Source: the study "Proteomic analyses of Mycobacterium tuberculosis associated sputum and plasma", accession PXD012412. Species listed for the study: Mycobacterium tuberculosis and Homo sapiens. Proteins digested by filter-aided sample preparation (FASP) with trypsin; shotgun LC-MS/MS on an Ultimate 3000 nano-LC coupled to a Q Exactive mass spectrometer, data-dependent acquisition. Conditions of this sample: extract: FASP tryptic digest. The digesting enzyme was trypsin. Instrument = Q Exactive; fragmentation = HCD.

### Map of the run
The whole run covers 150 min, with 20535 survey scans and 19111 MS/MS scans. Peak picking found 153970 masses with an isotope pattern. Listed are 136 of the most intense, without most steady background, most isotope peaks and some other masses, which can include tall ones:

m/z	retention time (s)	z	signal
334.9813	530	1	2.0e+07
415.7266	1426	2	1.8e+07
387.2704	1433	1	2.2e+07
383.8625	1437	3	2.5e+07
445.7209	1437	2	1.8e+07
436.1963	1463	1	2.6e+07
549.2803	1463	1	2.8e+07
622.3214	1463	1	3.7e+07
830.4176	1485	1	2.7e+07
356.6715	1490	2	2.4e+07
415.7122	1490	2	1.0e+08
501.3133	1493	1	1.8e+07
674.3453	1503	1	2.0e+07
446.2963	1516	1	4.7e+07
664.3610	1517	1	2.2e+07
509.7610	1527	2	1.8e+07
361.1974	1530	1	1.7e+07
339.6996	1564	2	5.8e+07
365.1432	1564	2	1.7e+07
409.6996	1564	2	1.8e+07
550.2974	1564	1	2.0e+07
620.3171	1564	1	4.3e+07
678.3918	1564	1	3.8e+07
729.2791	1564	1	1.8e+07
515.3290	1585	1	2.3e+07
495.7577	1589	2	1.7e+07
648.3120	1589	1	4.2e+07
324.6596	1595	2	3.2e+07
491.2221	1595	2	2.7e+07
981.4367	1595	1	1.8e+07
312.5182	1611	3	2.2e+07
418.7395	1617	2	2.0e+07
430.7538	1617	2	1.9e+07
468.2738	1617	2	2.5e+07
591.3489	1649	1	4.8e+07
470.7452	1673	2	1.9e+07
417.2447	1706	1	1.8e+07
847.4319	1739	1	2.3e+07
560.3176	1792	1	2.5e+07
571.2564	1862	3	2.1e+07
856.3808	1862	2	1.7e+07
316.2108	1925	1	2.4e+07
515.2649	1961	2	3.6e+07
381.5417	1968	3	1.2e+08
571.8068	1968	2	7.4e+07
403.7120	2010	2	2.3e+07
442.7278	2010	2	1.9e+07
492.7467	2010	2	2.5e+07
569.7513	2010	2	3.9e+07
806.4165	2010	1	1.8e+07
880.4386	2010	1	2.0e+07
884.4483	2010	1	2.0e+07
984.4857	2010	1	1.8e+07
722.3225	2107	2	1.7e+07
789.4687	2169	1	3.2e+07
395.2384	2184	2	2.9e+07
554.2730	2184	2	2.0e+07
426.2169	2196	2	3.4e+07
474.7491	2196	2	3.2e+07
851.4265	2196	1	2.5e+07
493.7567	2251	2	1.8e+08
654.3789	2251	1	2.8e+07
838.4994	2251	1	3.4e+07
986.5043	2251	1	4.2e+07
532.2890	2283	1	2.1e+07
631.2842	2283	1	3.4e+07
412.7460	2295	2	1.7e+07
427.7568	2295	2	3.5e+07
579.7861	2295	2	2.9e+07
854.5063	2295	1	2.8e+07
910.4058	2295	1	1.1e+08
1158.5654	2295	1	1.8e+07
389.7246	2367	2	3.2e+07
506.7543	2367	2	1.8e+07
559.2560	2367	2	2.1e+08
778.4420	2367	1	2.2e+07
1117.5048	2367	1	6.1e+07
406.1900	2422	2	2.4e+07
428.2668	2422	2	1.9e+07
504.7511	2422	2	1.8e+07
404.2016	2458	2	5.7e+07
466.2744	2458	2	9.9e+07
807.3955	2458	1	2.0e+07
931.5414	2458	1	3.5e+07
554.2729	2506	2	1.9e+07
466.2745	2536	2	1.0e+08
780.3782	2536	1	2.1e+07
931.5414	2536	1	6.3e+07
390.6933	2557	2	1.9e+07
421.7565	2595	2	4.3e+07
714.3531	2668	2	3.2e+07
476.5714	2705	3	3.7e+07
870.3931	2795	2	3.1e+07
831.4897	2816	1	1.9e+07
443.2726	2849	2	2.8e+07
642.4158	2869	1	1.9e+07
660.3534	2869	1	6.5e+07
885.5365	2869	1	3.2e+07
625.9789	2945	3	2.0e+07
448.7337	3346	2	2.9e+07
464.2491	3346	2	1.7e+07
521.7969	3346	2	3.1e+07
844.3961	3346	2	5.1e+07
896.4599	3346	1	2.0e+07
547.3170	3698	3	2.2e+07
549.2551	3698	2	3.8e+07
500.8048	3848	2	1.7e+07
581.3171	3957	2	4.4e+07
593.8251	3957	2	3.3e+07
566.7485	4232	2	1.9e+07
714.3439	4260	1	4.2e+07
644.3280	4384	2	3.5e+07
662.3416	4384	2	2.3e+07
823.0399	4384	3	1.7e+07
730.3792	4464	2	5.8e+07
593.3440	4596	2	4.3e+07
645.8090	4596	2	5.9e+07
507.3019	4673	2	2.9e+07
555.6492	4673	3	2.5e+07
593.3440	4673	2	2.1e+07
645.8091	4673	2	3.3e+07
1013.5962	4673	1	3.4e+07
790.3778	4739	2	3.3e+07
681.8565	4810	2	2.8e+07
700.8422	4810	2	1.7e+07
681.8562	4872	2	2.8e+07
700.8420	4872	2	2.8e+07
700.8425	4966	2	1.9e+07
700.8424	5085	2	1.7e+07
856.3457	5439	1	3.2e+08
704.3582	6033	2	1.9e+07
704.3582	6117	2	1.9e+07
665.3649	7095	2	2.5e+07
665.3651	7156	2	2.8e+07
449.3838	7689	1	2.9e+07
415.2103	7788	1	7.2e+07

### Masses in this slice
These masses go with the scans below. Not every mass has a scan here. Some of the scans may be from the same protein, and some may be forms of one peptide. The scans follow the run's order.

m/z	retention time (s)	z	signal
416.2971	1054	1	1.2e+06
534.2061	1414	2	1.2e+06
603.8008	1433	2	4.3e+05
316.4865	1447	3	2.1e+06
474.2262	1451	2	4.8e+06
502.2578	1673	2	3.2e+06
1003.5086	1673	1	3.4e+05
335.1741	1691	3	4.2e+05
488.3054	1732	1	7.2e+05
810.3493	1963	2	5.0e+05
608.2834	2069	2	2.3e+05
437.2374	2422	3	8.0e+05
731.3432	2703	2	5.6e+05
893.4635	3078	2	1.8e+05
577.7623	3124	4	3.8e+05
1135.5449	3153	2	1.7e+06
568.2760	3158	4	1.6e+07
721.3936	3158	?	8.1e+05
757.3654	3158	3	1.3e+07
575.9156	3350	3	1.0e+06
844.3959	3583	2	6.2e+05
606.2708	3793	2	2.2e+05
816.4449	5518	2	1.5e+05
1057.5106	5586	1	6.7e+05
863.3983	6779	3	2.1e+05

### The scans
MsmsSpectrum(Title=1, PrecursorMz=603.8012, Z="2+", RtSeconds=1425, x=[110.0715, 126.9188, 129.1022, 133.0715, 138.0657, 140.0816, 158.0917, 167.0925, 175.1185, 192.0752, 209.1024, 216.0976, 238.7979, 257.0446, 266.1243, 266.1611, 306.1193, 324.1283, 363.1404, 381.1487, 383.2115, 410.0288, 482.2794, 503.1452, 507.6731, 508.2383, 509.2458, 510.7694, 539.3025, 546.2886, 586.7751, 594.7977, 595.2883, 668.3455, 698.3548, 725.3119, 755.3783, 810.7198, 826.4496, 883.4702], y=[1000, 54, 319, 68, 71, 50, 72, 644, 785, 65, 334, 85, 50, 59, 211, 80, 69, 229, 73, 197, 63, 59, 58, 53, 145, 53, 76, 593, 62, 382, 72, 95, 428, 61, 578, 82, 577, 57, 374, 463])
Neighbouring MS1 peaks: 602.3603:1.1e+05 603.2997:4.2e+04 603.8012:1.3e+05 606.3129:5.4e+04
Top candidate: DAH(+57.02)KSEVAHR (confidence 0.50); DAHKSE(+57.02)VAHR (confidence 0.10); DAHKSEVAH(+57.02)R (confidence 0.05)
Positional isomers that this scan does not fully resolve.
Protein: Albumin (ALB, P02768), if the peptide is right
Peak identities (first sequence): H immonium 110.0715; y1-17 158.0917; y1 175.1185; internal AH 209.1024; internal AH(+57.02) 266.1243; b3-18 363.1404; b3 381.1487; y3 383.2115; y4 482.2794; b9-17^2+ 508.2383; b4 509.2458; y8^2+ 510.7694; y9^2+ 546.2886; p-18^2+ 594.7977; p-17^2+ 595.2883; y6 698.3548; b6 725.3119; y7 826.4496

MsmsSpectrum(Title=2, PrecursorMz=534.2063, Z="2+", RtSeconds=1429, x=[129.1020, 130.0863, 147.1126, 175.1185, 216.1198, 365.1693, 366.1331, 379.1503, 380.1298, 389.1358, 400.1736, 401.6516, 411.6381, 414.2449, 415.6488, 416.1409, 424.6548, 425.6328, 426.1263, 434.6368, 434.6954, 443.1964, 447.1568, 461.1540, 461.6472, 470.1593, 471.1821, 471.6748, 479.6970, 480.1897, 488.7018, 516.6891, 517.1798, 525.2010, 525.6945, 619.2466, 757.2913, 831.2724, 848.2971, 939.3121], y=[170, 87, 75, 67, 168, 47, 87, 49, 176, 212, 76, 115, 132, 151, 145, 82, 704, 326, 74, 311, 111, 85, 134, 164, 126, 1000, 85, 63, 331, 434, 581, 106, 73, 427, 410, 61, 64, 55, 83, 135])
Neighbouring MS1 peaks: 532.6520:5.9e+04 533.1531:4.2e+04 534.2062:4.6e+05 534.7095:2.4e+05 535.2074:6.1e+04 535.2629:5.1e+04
Top candidate: C(+57.02)C(+57.02)KHPEAK plus a calcium ion in place of two protons (+37.947 Da), site not determined (confidence 0.30)
Protein: Albumin (ALB, P02768), if the peptide is right
Peak identities: y1-18 129.1020; y1-17 130.0863; y1 147.1126; y6-18^2+ 365.1693; b6^2+ 425.6328; b7^2+ 461.1540; p-18^2+ 525.2010; p-17^2+ 525.6945; y5 619.2466

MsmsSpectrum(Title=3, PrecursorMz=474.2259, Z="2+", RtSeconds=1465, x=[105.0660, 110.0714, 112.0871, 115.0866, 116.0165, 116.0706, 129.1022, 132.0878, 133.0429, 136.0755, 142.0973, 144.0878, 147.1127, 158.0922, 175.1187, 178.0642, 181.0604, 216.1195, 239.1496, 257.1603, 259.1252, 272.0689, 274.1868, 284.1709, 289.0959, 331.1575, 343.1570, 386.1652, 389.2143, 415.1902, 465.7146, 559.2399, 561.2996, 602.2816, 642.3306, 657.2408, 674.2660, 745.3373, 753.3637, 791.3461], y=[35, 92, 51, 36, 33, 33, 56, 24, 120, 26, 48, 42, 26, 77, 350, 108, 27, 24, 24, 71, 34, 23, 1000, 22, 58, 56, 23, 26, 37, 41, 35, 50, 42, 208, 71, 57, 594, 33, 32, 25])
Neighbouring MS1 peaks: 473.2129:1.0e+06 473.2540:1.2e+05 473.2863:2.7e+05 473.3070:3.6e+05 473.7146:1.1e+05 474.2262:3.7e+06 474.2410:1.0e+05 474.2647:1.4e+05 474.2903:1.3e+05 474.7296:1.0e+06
Top candidate: C(+57.02)QNRDVR (confidence 0.95)
Protein: Lysozyme C (LYZ, P61626)
Peak identities: R-17 immonium 112.0871; a1 133.0429; y1-17 158.0922; y1 175.1187; y2-17 257.1603; b2-17 272.0689; y2 274.1868; b2 289.0959; y3 389.2143; p-17^2+ 465.7146; b4 559.2399; y5-17 642.3306; b5-17 657.2408; b5 674.2660

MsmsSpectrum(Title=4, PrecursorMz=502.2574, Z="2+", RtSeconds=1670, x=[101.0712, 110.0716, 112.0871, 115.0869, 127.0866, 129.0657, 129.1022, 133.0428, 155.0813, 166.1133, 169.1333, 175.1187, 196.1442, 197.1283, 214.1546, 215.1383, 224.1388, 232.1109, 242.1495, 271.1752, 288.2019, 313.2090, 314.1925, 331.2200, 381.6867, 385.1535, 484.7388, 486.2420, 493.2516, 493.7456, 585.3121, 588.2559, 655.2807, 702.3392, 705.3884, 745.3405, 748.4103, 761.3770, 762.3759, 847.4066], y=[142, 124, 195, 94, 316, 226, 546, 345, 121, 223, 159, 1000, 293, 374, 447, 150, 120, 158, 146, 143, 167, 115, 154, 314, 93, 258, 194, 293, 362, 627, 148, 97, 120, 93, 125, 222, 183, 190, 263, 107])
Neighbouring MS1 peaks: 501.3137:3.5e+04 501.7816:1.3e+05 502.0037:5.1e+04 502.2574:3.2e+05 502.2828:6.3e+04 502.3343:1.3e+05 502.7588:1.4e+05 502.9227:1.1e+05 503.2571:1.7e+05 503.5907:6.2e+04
Top candidate: QIC(+57.02)VGDRR (confidence 0.90)
Protein: Cathepsin G (CTSG, P08311)
Peak identities: a1 101.0712; R-17 immonium 112.0871; C(cam) immonium 133.0428; y1 175.1187; a2 214.1546; b2-18 224.1388; b2 242.1495; y2-18 313.2090; y2-17 314.1925; y2 331.2200; y6^2+ 381.6867; b3-17 385.1535; y4-17 486.2420; p-18^2+ 493.2516; p-17^2+ 493.7456; y5-17 585.3121; b6-18 655.2807; y6-17 745.3405

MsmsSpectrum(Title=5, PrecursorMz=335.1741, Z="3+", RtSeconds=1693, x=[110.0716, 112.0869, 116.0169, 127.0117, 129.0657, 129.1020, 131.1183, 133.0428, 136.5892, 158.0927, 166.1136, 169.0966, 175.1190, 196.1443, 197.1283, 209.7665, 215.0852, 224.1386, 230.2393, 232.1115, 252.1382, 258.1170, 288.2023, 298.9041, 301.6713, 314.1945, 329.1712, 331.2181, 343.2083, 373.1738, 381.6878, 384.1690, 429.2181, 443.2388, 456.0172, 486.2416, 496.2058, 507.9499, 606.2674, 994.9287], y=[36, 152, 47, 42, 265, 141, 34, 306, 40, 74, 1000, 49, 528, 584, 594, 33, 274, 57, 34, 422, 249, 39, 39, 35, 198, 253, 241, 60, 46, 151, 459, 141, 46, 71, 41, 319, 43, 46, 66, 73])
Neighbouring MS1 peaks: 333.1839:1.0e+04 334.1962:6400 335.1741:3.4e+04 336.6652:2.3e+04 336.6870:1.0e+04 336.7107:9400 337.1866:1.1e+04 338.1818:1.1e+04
Same neutral mass as scan 4, at another charge and at about the same time. Recurring here: scan 4's y1, y2 and y6^2+.
Top candidate: QIC(+57.02)VGDRR (confidence 0.99)
Protein: Cathepsin G (CTSG, P08311)
Peak identities: R-17 immonium 112.0869; C(cam) immonium 133.0428; y1-17 158.0927; y2^2+ 166.1136; y1 175.1190; b2-18 224.1386; y4^2+ 252.1382; y5^2+ 301.6713; y2-17 314.1945; p-18^3+ 329.1712; y2 331.2181; y6-17^2+ 373.1738; y6^2+ 381.6878; b3-18 384.1690; y3-17 429.2181; y4-17 486.2416

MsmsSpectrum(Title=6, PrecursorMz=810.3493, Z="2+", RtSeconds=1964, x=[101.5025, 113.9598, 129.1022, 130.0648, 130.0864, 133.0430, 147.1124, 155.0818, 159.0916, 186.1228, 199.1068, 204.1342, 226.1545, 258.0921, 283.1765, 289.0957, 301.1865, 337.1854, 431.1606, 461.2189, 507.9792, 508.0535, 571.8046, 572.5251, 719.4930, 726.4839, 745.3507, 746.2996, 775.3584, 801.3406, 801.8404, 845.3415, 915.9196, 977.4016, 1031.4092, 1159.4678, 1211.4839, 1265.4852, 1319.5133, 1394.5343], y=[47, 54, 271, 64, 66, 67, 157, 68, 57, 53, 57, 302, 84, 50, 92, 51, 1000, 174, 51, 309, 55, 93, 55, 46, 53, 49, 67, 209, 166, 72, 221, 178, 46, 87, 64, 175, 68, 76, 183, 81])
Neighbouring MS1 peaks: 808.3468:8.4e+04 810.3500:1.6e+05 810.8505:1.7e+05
Top candidate: KPEC(+57.02)QSDWQC(+57.02)PGK (confidence 0.99)
Protein: Antileukoproteinase (SLPI, P03973)
Peak identities: y1-18 129.1022; y1-17 130.0864; C(cam) immonium 133.0430; y1 147.1124; internal PG 155.0818; W immonium 159.0916; y2-18 186.1228; y2 204.1342; b2 226.1545; internal C(+57.02)P 258.0921; y3-18 283.1765; internal C(+57.02)Q 289.0957; y3 301.1865; b3-18 337.1854; y4 461.2189; y12^2+ 746.2996; y6 775.3584; p-18^2+ 801.3406; p-17^2+ 801.8404; b7 845.3415; y8 977.4016; b8 1031.4092; b9 1159.4678; y10 1265.4852; b10 1319.5133; y11 1394.5343

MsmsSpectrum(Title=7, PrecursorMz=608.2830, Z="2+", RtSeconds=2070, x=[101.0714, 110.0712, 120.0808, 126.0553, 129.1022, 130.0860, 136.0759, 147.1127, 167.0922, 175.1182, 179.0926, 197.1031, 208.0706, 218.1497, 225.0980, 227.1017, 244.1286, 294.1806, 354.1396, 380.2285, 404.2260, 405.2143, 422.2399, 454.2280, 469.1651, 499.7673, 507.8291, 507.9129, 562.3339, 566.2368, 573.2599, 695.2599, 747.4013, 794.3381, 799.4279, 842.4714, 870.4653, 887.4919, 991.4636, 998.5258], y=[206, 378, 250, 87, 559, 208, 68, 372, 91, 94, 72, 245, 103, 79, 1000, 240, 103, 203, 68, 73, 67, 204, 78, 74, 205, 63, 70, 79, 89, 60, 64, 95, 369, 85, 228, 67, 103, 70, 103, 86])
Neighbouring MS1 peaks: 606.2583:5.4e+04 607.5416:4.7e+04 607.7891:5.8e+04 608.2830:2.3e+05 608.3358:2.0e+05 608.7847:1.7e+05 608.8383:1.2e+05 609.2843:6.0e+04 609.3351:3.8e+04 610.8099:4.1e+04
Top candidate: unassigned

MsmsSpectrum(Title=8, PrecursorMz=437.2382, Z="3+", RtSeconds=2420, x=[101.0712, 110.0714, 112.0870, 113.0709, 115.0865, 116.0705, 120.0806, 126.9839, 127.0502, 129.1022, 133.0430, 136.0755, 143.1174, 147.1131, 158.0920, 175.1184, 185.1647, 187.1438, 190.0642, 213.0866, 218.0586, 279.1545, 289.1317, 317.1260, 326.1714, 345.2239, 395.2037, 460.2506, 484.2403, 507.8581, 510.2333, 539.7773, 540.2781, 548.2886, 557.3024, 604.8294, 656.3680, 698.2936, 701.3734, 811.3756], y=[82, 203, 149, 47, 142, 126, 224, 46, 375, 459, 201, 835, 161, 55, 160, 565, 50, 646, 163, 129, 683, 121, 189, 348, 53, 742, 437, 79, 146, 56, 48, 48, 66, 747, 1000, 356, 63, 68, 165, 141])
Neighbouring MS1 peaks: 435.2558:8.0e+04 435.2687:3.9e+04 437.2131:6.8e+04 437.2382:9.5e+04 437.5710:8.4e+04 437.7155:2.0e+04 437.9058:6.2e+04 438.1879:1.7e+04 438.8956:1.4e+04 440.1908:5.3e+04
Top candidate: TLKRLGMDGYR (confidence 0.99)
Protein: Lysozyme C (LYZ, P61626)
Peak identities: R-17 immonium 112.0870; Y immonium 136.0755; y1-17 158.0920; y1 175.1184; a2 187.1438; y3 395.2037; y8^2+ 484.2403; y4 510.2333; y9-17^2+ 539.7773; y9^2+ 548.2886; y10^2+ 604.8294; y6 698.2936; y7 811.3756

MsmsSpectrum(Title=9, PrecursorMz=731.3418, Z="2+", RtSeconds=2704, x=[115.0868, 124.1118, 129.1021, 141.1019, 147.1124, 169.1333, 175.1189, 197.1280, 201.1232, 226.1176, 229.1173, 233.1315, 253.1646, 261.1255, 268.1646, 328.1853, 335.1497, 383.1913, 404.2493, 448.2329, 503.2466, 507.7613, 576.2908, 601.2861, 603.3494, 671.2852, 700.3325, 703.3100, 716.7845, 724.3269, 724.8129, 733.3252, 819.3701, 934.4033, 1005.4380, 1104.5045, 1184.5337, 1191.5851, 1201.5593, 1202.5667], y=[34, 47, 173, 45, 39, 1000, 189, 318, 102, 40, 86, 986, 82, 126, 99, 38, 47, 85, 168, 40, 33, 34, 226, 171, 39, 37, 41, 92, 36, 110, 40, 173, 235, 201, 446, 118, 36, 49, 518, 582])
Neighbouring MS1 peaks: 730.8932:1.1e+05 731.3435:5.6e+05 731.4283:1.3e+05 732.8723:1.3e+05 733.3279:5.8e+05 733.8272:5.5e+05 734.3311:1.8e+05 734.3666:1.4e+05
Top candidate: M(+15.99)LPVADQDQC(+57.02)IR (confidence 0.99)
Protein: Haptoglobin (HP, P00738)
Peak identities: y1 175.1189; b2-64 197.1280; a2 233.1315; b2 261.1255; internal PVA 268.1646; internal PVAD 383.1913; y3 448.2329; y4 576.2908; y10^2+ 601.2861; y6 819.3701; y7 934.4033; y8 1005.4380; y9 1104.5045; y10-17 1184.5337; y10 1201.5593; y10 13C 1202.5667

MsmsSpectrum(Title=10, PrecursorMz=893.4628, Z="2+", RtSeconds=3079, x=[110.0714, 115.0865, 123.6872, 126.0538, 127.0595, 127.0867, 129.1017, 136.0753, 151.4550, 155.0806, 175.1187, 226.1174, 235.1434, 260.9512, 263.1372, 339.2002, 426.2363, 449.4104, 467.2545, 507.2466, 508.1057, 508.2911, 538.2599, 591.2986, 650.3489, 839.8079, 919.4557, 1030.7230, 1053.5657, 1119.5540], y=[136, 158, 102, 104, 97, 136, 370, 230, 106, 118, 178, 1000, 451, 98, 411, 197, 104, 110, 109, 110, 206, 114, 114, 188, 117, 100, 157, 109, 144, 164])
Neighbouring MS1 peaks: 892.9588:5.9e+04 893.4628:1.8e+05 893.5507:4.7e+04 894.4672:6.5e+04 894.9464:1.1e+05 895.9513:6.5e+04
Top candidate: no reliable match

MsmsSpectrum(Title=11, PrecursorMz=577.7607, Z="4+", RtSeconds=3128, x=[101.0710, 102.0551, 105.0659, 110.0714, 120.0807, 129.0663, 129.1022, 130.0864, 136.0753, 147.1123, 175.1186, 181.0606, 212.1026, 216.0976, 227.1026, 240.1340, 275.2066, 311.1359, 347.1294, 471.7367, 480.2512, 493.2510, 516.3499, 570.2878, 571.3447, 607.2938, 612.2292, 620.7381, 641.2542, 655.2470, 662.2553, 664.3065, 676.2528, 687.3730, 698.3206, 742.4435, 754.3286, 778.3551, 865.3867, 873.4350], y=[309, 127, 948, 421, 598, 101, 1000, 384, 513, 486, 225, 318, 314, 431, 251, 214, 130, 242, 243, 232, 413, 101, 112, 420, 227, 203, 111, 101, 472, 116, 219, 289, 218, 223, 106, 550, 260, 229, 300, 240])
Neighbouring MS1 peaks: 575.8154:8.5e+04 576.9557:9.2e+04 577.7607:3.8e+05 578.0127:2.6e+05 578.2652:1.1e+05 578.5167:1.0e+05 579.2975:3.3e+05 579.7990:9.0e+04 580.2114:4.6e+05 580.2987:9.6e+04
Top candidate: SQPNLDTC(+57.02)AFHEQPELQKK and a calcium ion in place of two protons (+37.947 Da), position not fixed by the fragments (confidence 0.40)
Protein: Cystatin-S (CST4, P01036) (or a close relative), if the peptide is right
Peak identities: Q immonium 101.0710; E immonium 102.0551; H immonium 110.0714; F immonium 120.0807; y1-18 129.1022; y1-17 130.0864; y1 147.1123; b2 216.0976; y2 275.2066; y4 516.3499; b11^2+ 655.2470; y17^3+ 698.3206; y6 742.4435

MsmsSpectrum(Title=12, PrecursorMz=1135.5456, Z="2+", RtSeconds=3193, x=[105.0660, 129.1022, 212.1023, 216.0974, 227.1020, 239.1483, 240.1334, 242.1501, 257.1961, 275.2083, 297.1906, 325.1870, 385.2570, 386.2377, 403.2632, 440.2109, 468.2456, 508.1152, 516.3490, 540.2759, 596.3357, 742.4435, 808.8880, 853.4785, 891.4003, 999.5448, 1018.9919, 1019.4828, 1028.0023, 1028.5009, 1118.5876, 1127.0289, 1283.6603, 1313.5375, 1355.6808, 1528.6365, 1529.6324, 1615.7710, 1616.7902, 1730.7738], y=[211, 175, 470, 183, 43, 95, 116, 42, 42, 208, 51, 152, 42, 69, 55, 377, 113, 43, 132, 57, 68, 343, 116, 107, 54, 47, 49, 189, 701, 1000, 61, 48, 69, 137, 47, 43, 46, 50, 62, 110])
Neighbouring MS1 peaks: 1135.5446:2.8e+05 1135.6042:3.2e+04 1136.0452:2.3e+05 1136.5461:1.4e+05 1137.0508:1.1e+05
Top candidate: SQPNLDTC(+57.02)AFHEQPELQKK (confidence 0.99)
Protein: Cystatin-S (CST4, P01036) (or a close relative)
Peak identities: y1-18 129.1022; internal PN 212.1023; b2 216.0974; internal PE 227.1020; internal LQ 242.1501; y2-18 257.1961; y2 275.2083; internal PNL 325.1870; y3-18 385.2570; y3-17 386.2377; y3 403.2632; internal PNLD 440.2109; internal QPEL 468.2456; y4 516.3490; b5 540.2759; internal PELQK 596.3357; y6 742.4435; y7-17 853.4785; y8 999.5448; y17-18^2+ 1018.9919; y17-17^2+ 1019.4828; y17^2+ 1028.0023; y17^2+ 13C 1028.5009; y9-18 1118.5876; p-17^2+ 1127.0289; y10 1283.6603; b13 1528.6365; b13 13C 1529.6324; y13 1615.7710

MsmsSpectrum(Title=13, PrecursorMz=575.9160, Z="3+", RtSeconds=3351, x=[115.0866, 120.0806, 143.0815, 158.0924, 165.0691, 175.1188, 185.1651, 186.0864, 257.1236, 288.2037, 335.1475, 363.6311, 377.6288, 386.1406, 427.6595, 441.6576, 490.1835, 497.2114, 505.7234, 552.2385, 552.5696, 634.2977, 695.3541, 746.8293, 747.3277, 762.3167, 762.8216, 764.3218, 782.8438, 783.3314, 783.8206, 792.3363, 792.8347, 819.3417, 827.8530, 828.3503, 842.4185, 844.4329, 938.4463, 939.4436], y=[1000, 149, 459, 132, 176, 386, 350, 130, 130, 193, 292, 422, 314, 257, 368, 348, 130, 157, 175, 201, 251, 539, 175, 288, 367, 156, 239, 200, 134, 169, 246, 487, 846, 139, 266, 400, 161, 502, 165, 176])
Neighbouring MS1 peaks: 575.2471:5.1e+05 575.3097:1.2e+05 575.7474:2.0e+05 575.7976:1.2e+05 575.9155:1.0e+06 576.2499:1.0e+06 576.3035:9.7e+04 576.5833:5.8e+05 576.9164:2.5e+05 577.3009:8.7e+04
Top candidate: AAGGAVC(+57.02)EQPLGLEC(+57.02)R plus a calcium ion in place of two protons (+37.947 Da), site not determined (confidence 0.40)
Protein: Mucin-5B (MUC5B, Q9HC84), if the peptide is right
Peak identities: a2 115.0866; b2 143.0815; y1-17 158.0924; y1 175.1188; internal AGG 186.0864; b4 257.1236; y2 335.1475; y15^3+ 552.2385; y15^3+ 13C 552.5696; y5 634.2977; y14-18^2+ 783.3314; y14-17^2+ 783.8206; y14^2+ 792.3363; y14^2+ 13C 792.8347; y15-17^2+ 819.3417; y15^2+ 827.8530; y15^2+ 13C 828.3503; y7 844.4329

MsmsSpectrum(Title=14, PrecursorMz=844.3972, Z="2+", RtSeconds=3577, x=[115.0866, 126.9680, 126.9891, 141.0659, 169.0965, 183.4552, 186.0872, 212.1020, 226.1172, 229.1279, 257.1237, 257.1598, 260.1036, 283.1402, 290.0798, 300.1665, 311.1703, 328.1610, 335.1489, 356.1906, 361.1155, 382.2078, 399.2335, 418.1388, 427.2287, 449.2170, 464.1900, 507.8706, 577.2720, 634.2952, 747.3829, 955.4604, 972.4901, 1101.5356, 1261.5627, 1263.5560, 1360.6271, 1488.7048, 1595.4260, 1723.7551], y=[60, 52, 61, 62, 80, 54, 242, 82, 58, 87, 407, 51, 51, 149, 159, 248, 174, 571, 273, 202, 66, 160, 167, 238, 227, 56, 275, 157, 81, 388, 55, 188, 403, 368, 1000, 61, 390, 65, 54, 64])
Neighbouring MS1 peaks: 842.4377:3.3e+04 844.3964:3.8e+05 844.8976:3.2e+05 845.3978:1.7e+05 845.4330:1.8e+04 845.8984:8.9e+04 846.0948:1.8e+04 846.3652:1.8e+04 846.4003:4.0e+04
Top candidate: AAGGAVC(+57.02)EQPLGLEC(+57.02)R (confidence 0.99)
Protein: Mucin-5B (MUC5B, Q9HC84)
Peak identities: a2 115.0866; internal AGG 186.0872; internal QP 226.1172; a4 229.1279; b4 257.1237; internal VC(+57.02) 260.1036; internal C(+57.02)E 290.0798; a5 300.1665; b5 328.1610; y2 335.1489; a6 399.2335; internal C(+57.02)EQ 418.1388; b6 427.2287; y3 464.1900; y4 577.2720; y5 634.2952; y6 747.3829; y8-17 955.4604; y8 972.4901; y9 1101.5356; y10 1261.5627; y11 1360.6271

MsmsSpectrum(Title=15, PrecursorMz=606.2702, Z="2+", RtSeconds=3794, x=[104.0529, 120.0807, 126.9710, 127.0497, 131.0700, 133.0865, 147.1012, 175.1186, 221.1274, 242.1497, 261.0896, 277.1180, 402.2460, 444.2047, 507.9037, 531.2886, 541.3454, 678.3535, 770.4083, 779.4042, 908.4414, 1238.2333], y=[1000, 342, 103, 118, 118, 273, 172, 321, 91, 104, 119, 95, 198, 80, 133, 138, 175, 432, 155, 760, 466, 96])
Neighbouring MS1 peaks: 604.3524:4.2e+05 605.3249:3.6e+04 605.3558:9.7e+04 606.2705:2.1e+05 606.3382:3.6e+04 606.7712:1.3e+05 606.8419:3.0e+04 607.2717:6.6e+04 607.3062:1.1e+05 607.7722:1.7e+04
Top candidate: GDMETFENIR (confidence 0.99)
Protein: Mucin-5B (MUC5B, Q9HC84)
Peak identities: M immonium 104.0529; F immonium 120.0807; y1 175.1186; internal ME 261.0896; internal FE 277.1180; y3 402.2460; y4 531.2886; y5 678.3535; y6 779.4042; y7 908.4414

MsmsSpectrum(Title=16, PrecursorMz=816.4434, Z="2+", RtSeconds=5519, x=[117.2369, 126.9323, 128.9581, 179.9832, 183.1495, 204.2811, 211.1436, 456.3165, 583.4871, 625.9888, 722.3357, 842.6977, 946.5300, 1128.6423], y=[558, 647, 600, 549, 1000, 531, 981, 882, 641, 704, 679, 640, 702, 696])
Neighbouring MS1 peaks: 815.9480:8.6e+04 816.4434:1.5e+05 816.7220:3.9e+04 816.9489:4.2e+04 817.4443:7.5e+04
Top candidate: no peptide assigned

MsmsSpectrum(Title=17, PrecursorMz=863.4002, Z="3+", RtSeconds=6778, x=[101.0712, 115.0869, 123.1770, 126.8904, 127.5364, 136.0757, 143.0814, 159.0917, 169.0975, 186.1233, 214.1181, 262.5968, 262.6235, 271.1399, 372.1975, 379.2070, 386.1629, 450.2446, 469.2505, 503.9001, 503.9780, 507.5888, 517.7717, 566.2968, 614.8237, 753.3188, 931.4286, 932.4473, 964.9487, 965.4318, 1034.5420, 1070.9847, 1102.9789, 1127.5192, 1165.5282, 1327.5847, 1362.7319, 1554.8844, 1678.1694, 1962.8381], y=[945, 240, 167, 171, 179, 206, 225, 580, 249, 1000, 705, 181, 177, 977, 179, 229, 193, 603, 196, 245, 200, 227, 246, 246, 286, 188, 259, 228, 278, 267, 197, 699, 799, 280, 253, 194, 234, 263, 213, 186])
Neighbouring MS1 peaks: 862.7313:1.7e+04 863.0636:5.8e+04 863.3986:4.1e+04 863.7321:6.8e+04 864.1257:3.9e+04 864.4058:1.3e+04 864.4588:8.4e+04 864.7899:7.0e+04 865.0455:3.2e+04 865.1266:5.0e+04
Top candidate: AAQLPDMPLEELGQQVDC(+57.02)DRM(+15.99)R (confidence 0.60)
Protein: Mucin-5B (MUC5B, Q9HC84), if the peptide is right
Peak identities: Q immonium 101.0712; a2 115.0869; b2 143.0814; b3 271.1399; y5 753.3188; y15^2+ 931.4286

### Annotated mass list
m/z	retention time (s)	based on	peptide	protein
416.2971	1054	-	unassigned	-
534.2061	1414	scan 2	C(+57.02)C(+57.02)KHPEAK with a calcium ion in place of two protons (+37.947 Da) (unlocalised) (only a guess)	ALB, if the peptide is right
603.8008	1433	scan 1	DAH(+57.02)KSEVAHR (uncertain)	ALB, if the peptide is right
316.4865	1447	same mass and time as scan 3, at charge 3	C(+57.02)QNRDVR	LYZ
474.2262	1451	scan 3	C(+57.02)QNRDVR	LYZ
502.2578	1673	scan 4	QIC(+57.02)VGDRR	CTSG
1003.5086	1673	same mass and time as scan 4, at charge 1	QIC(+57.02)VGDRR	CTSG
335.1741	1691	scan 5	QIC(+57.02)VGDRR	CTSG
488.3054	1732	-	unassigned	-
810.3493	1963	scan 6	KPEC(+57.02)QSDWQC(+57.02)PGK	SLPI
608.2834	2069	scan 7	unassigned	-
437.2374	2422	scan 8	TLKRLGMDGYR	LYZ
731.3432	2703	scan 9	M(+15.99)LPVADQDQC(+57.02)IR	HP
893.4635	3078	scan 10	unassigned	-
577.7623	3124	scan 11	SQPNLDTC(+57.02)AFHEQPELQKK + a calcium ion in place of two protons (+37.947 Da) (site open) (only a guess)	CST4 (or a close relative), if the peptide is right
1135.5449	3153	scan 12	SQPNLDTC(+57.02)AFHEQPELQKK	CST4 (or a close relative)
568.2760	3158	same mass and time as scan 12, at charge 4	SQPNLDTC(+57.02)AFHEQPELQKK	CST4 (or a close relative)
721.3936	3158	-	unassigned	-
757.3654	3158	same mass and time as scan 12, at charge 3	SQPNLDTC(+57.02)AFHEQPELQKK	CST4 (or a close relative)
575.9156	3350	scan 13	AAGGAVC(+57.02)EQPLGLEC(+57.02)R and a calcium ion in place of two protons (+37.947 Da), position not fixed by the fragments (only a guess)	MUC5B, if the peptide is right
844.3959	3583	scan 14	AAGGAVC(+57.02)EQPLGLEC(+57.02)R	MUC5B
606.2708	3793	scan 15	GDMETFENIR	MUC5B
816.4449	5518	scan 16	unassigned	-
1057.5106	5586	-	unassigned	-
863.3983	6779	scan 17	AAQLPDMPLEELGQQVDC(+57.02)DRM(+15.99)R (uncertain)	MUC5B, if the peptide is right

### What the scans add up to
- Scans 3 and 8: 2 peptides of Lysozyme C (LYZ, P61626). These scans cover residues 29-39 and 134-140 of its 148 residues.
- Scans 14 and 15: 2 peptides of Mucin-5B (MUC5B, Q9HC84). These scans cover residues 1806-1815 and 2346-2361 of its 5762 residues. Scans 13 and 17 may belong here too.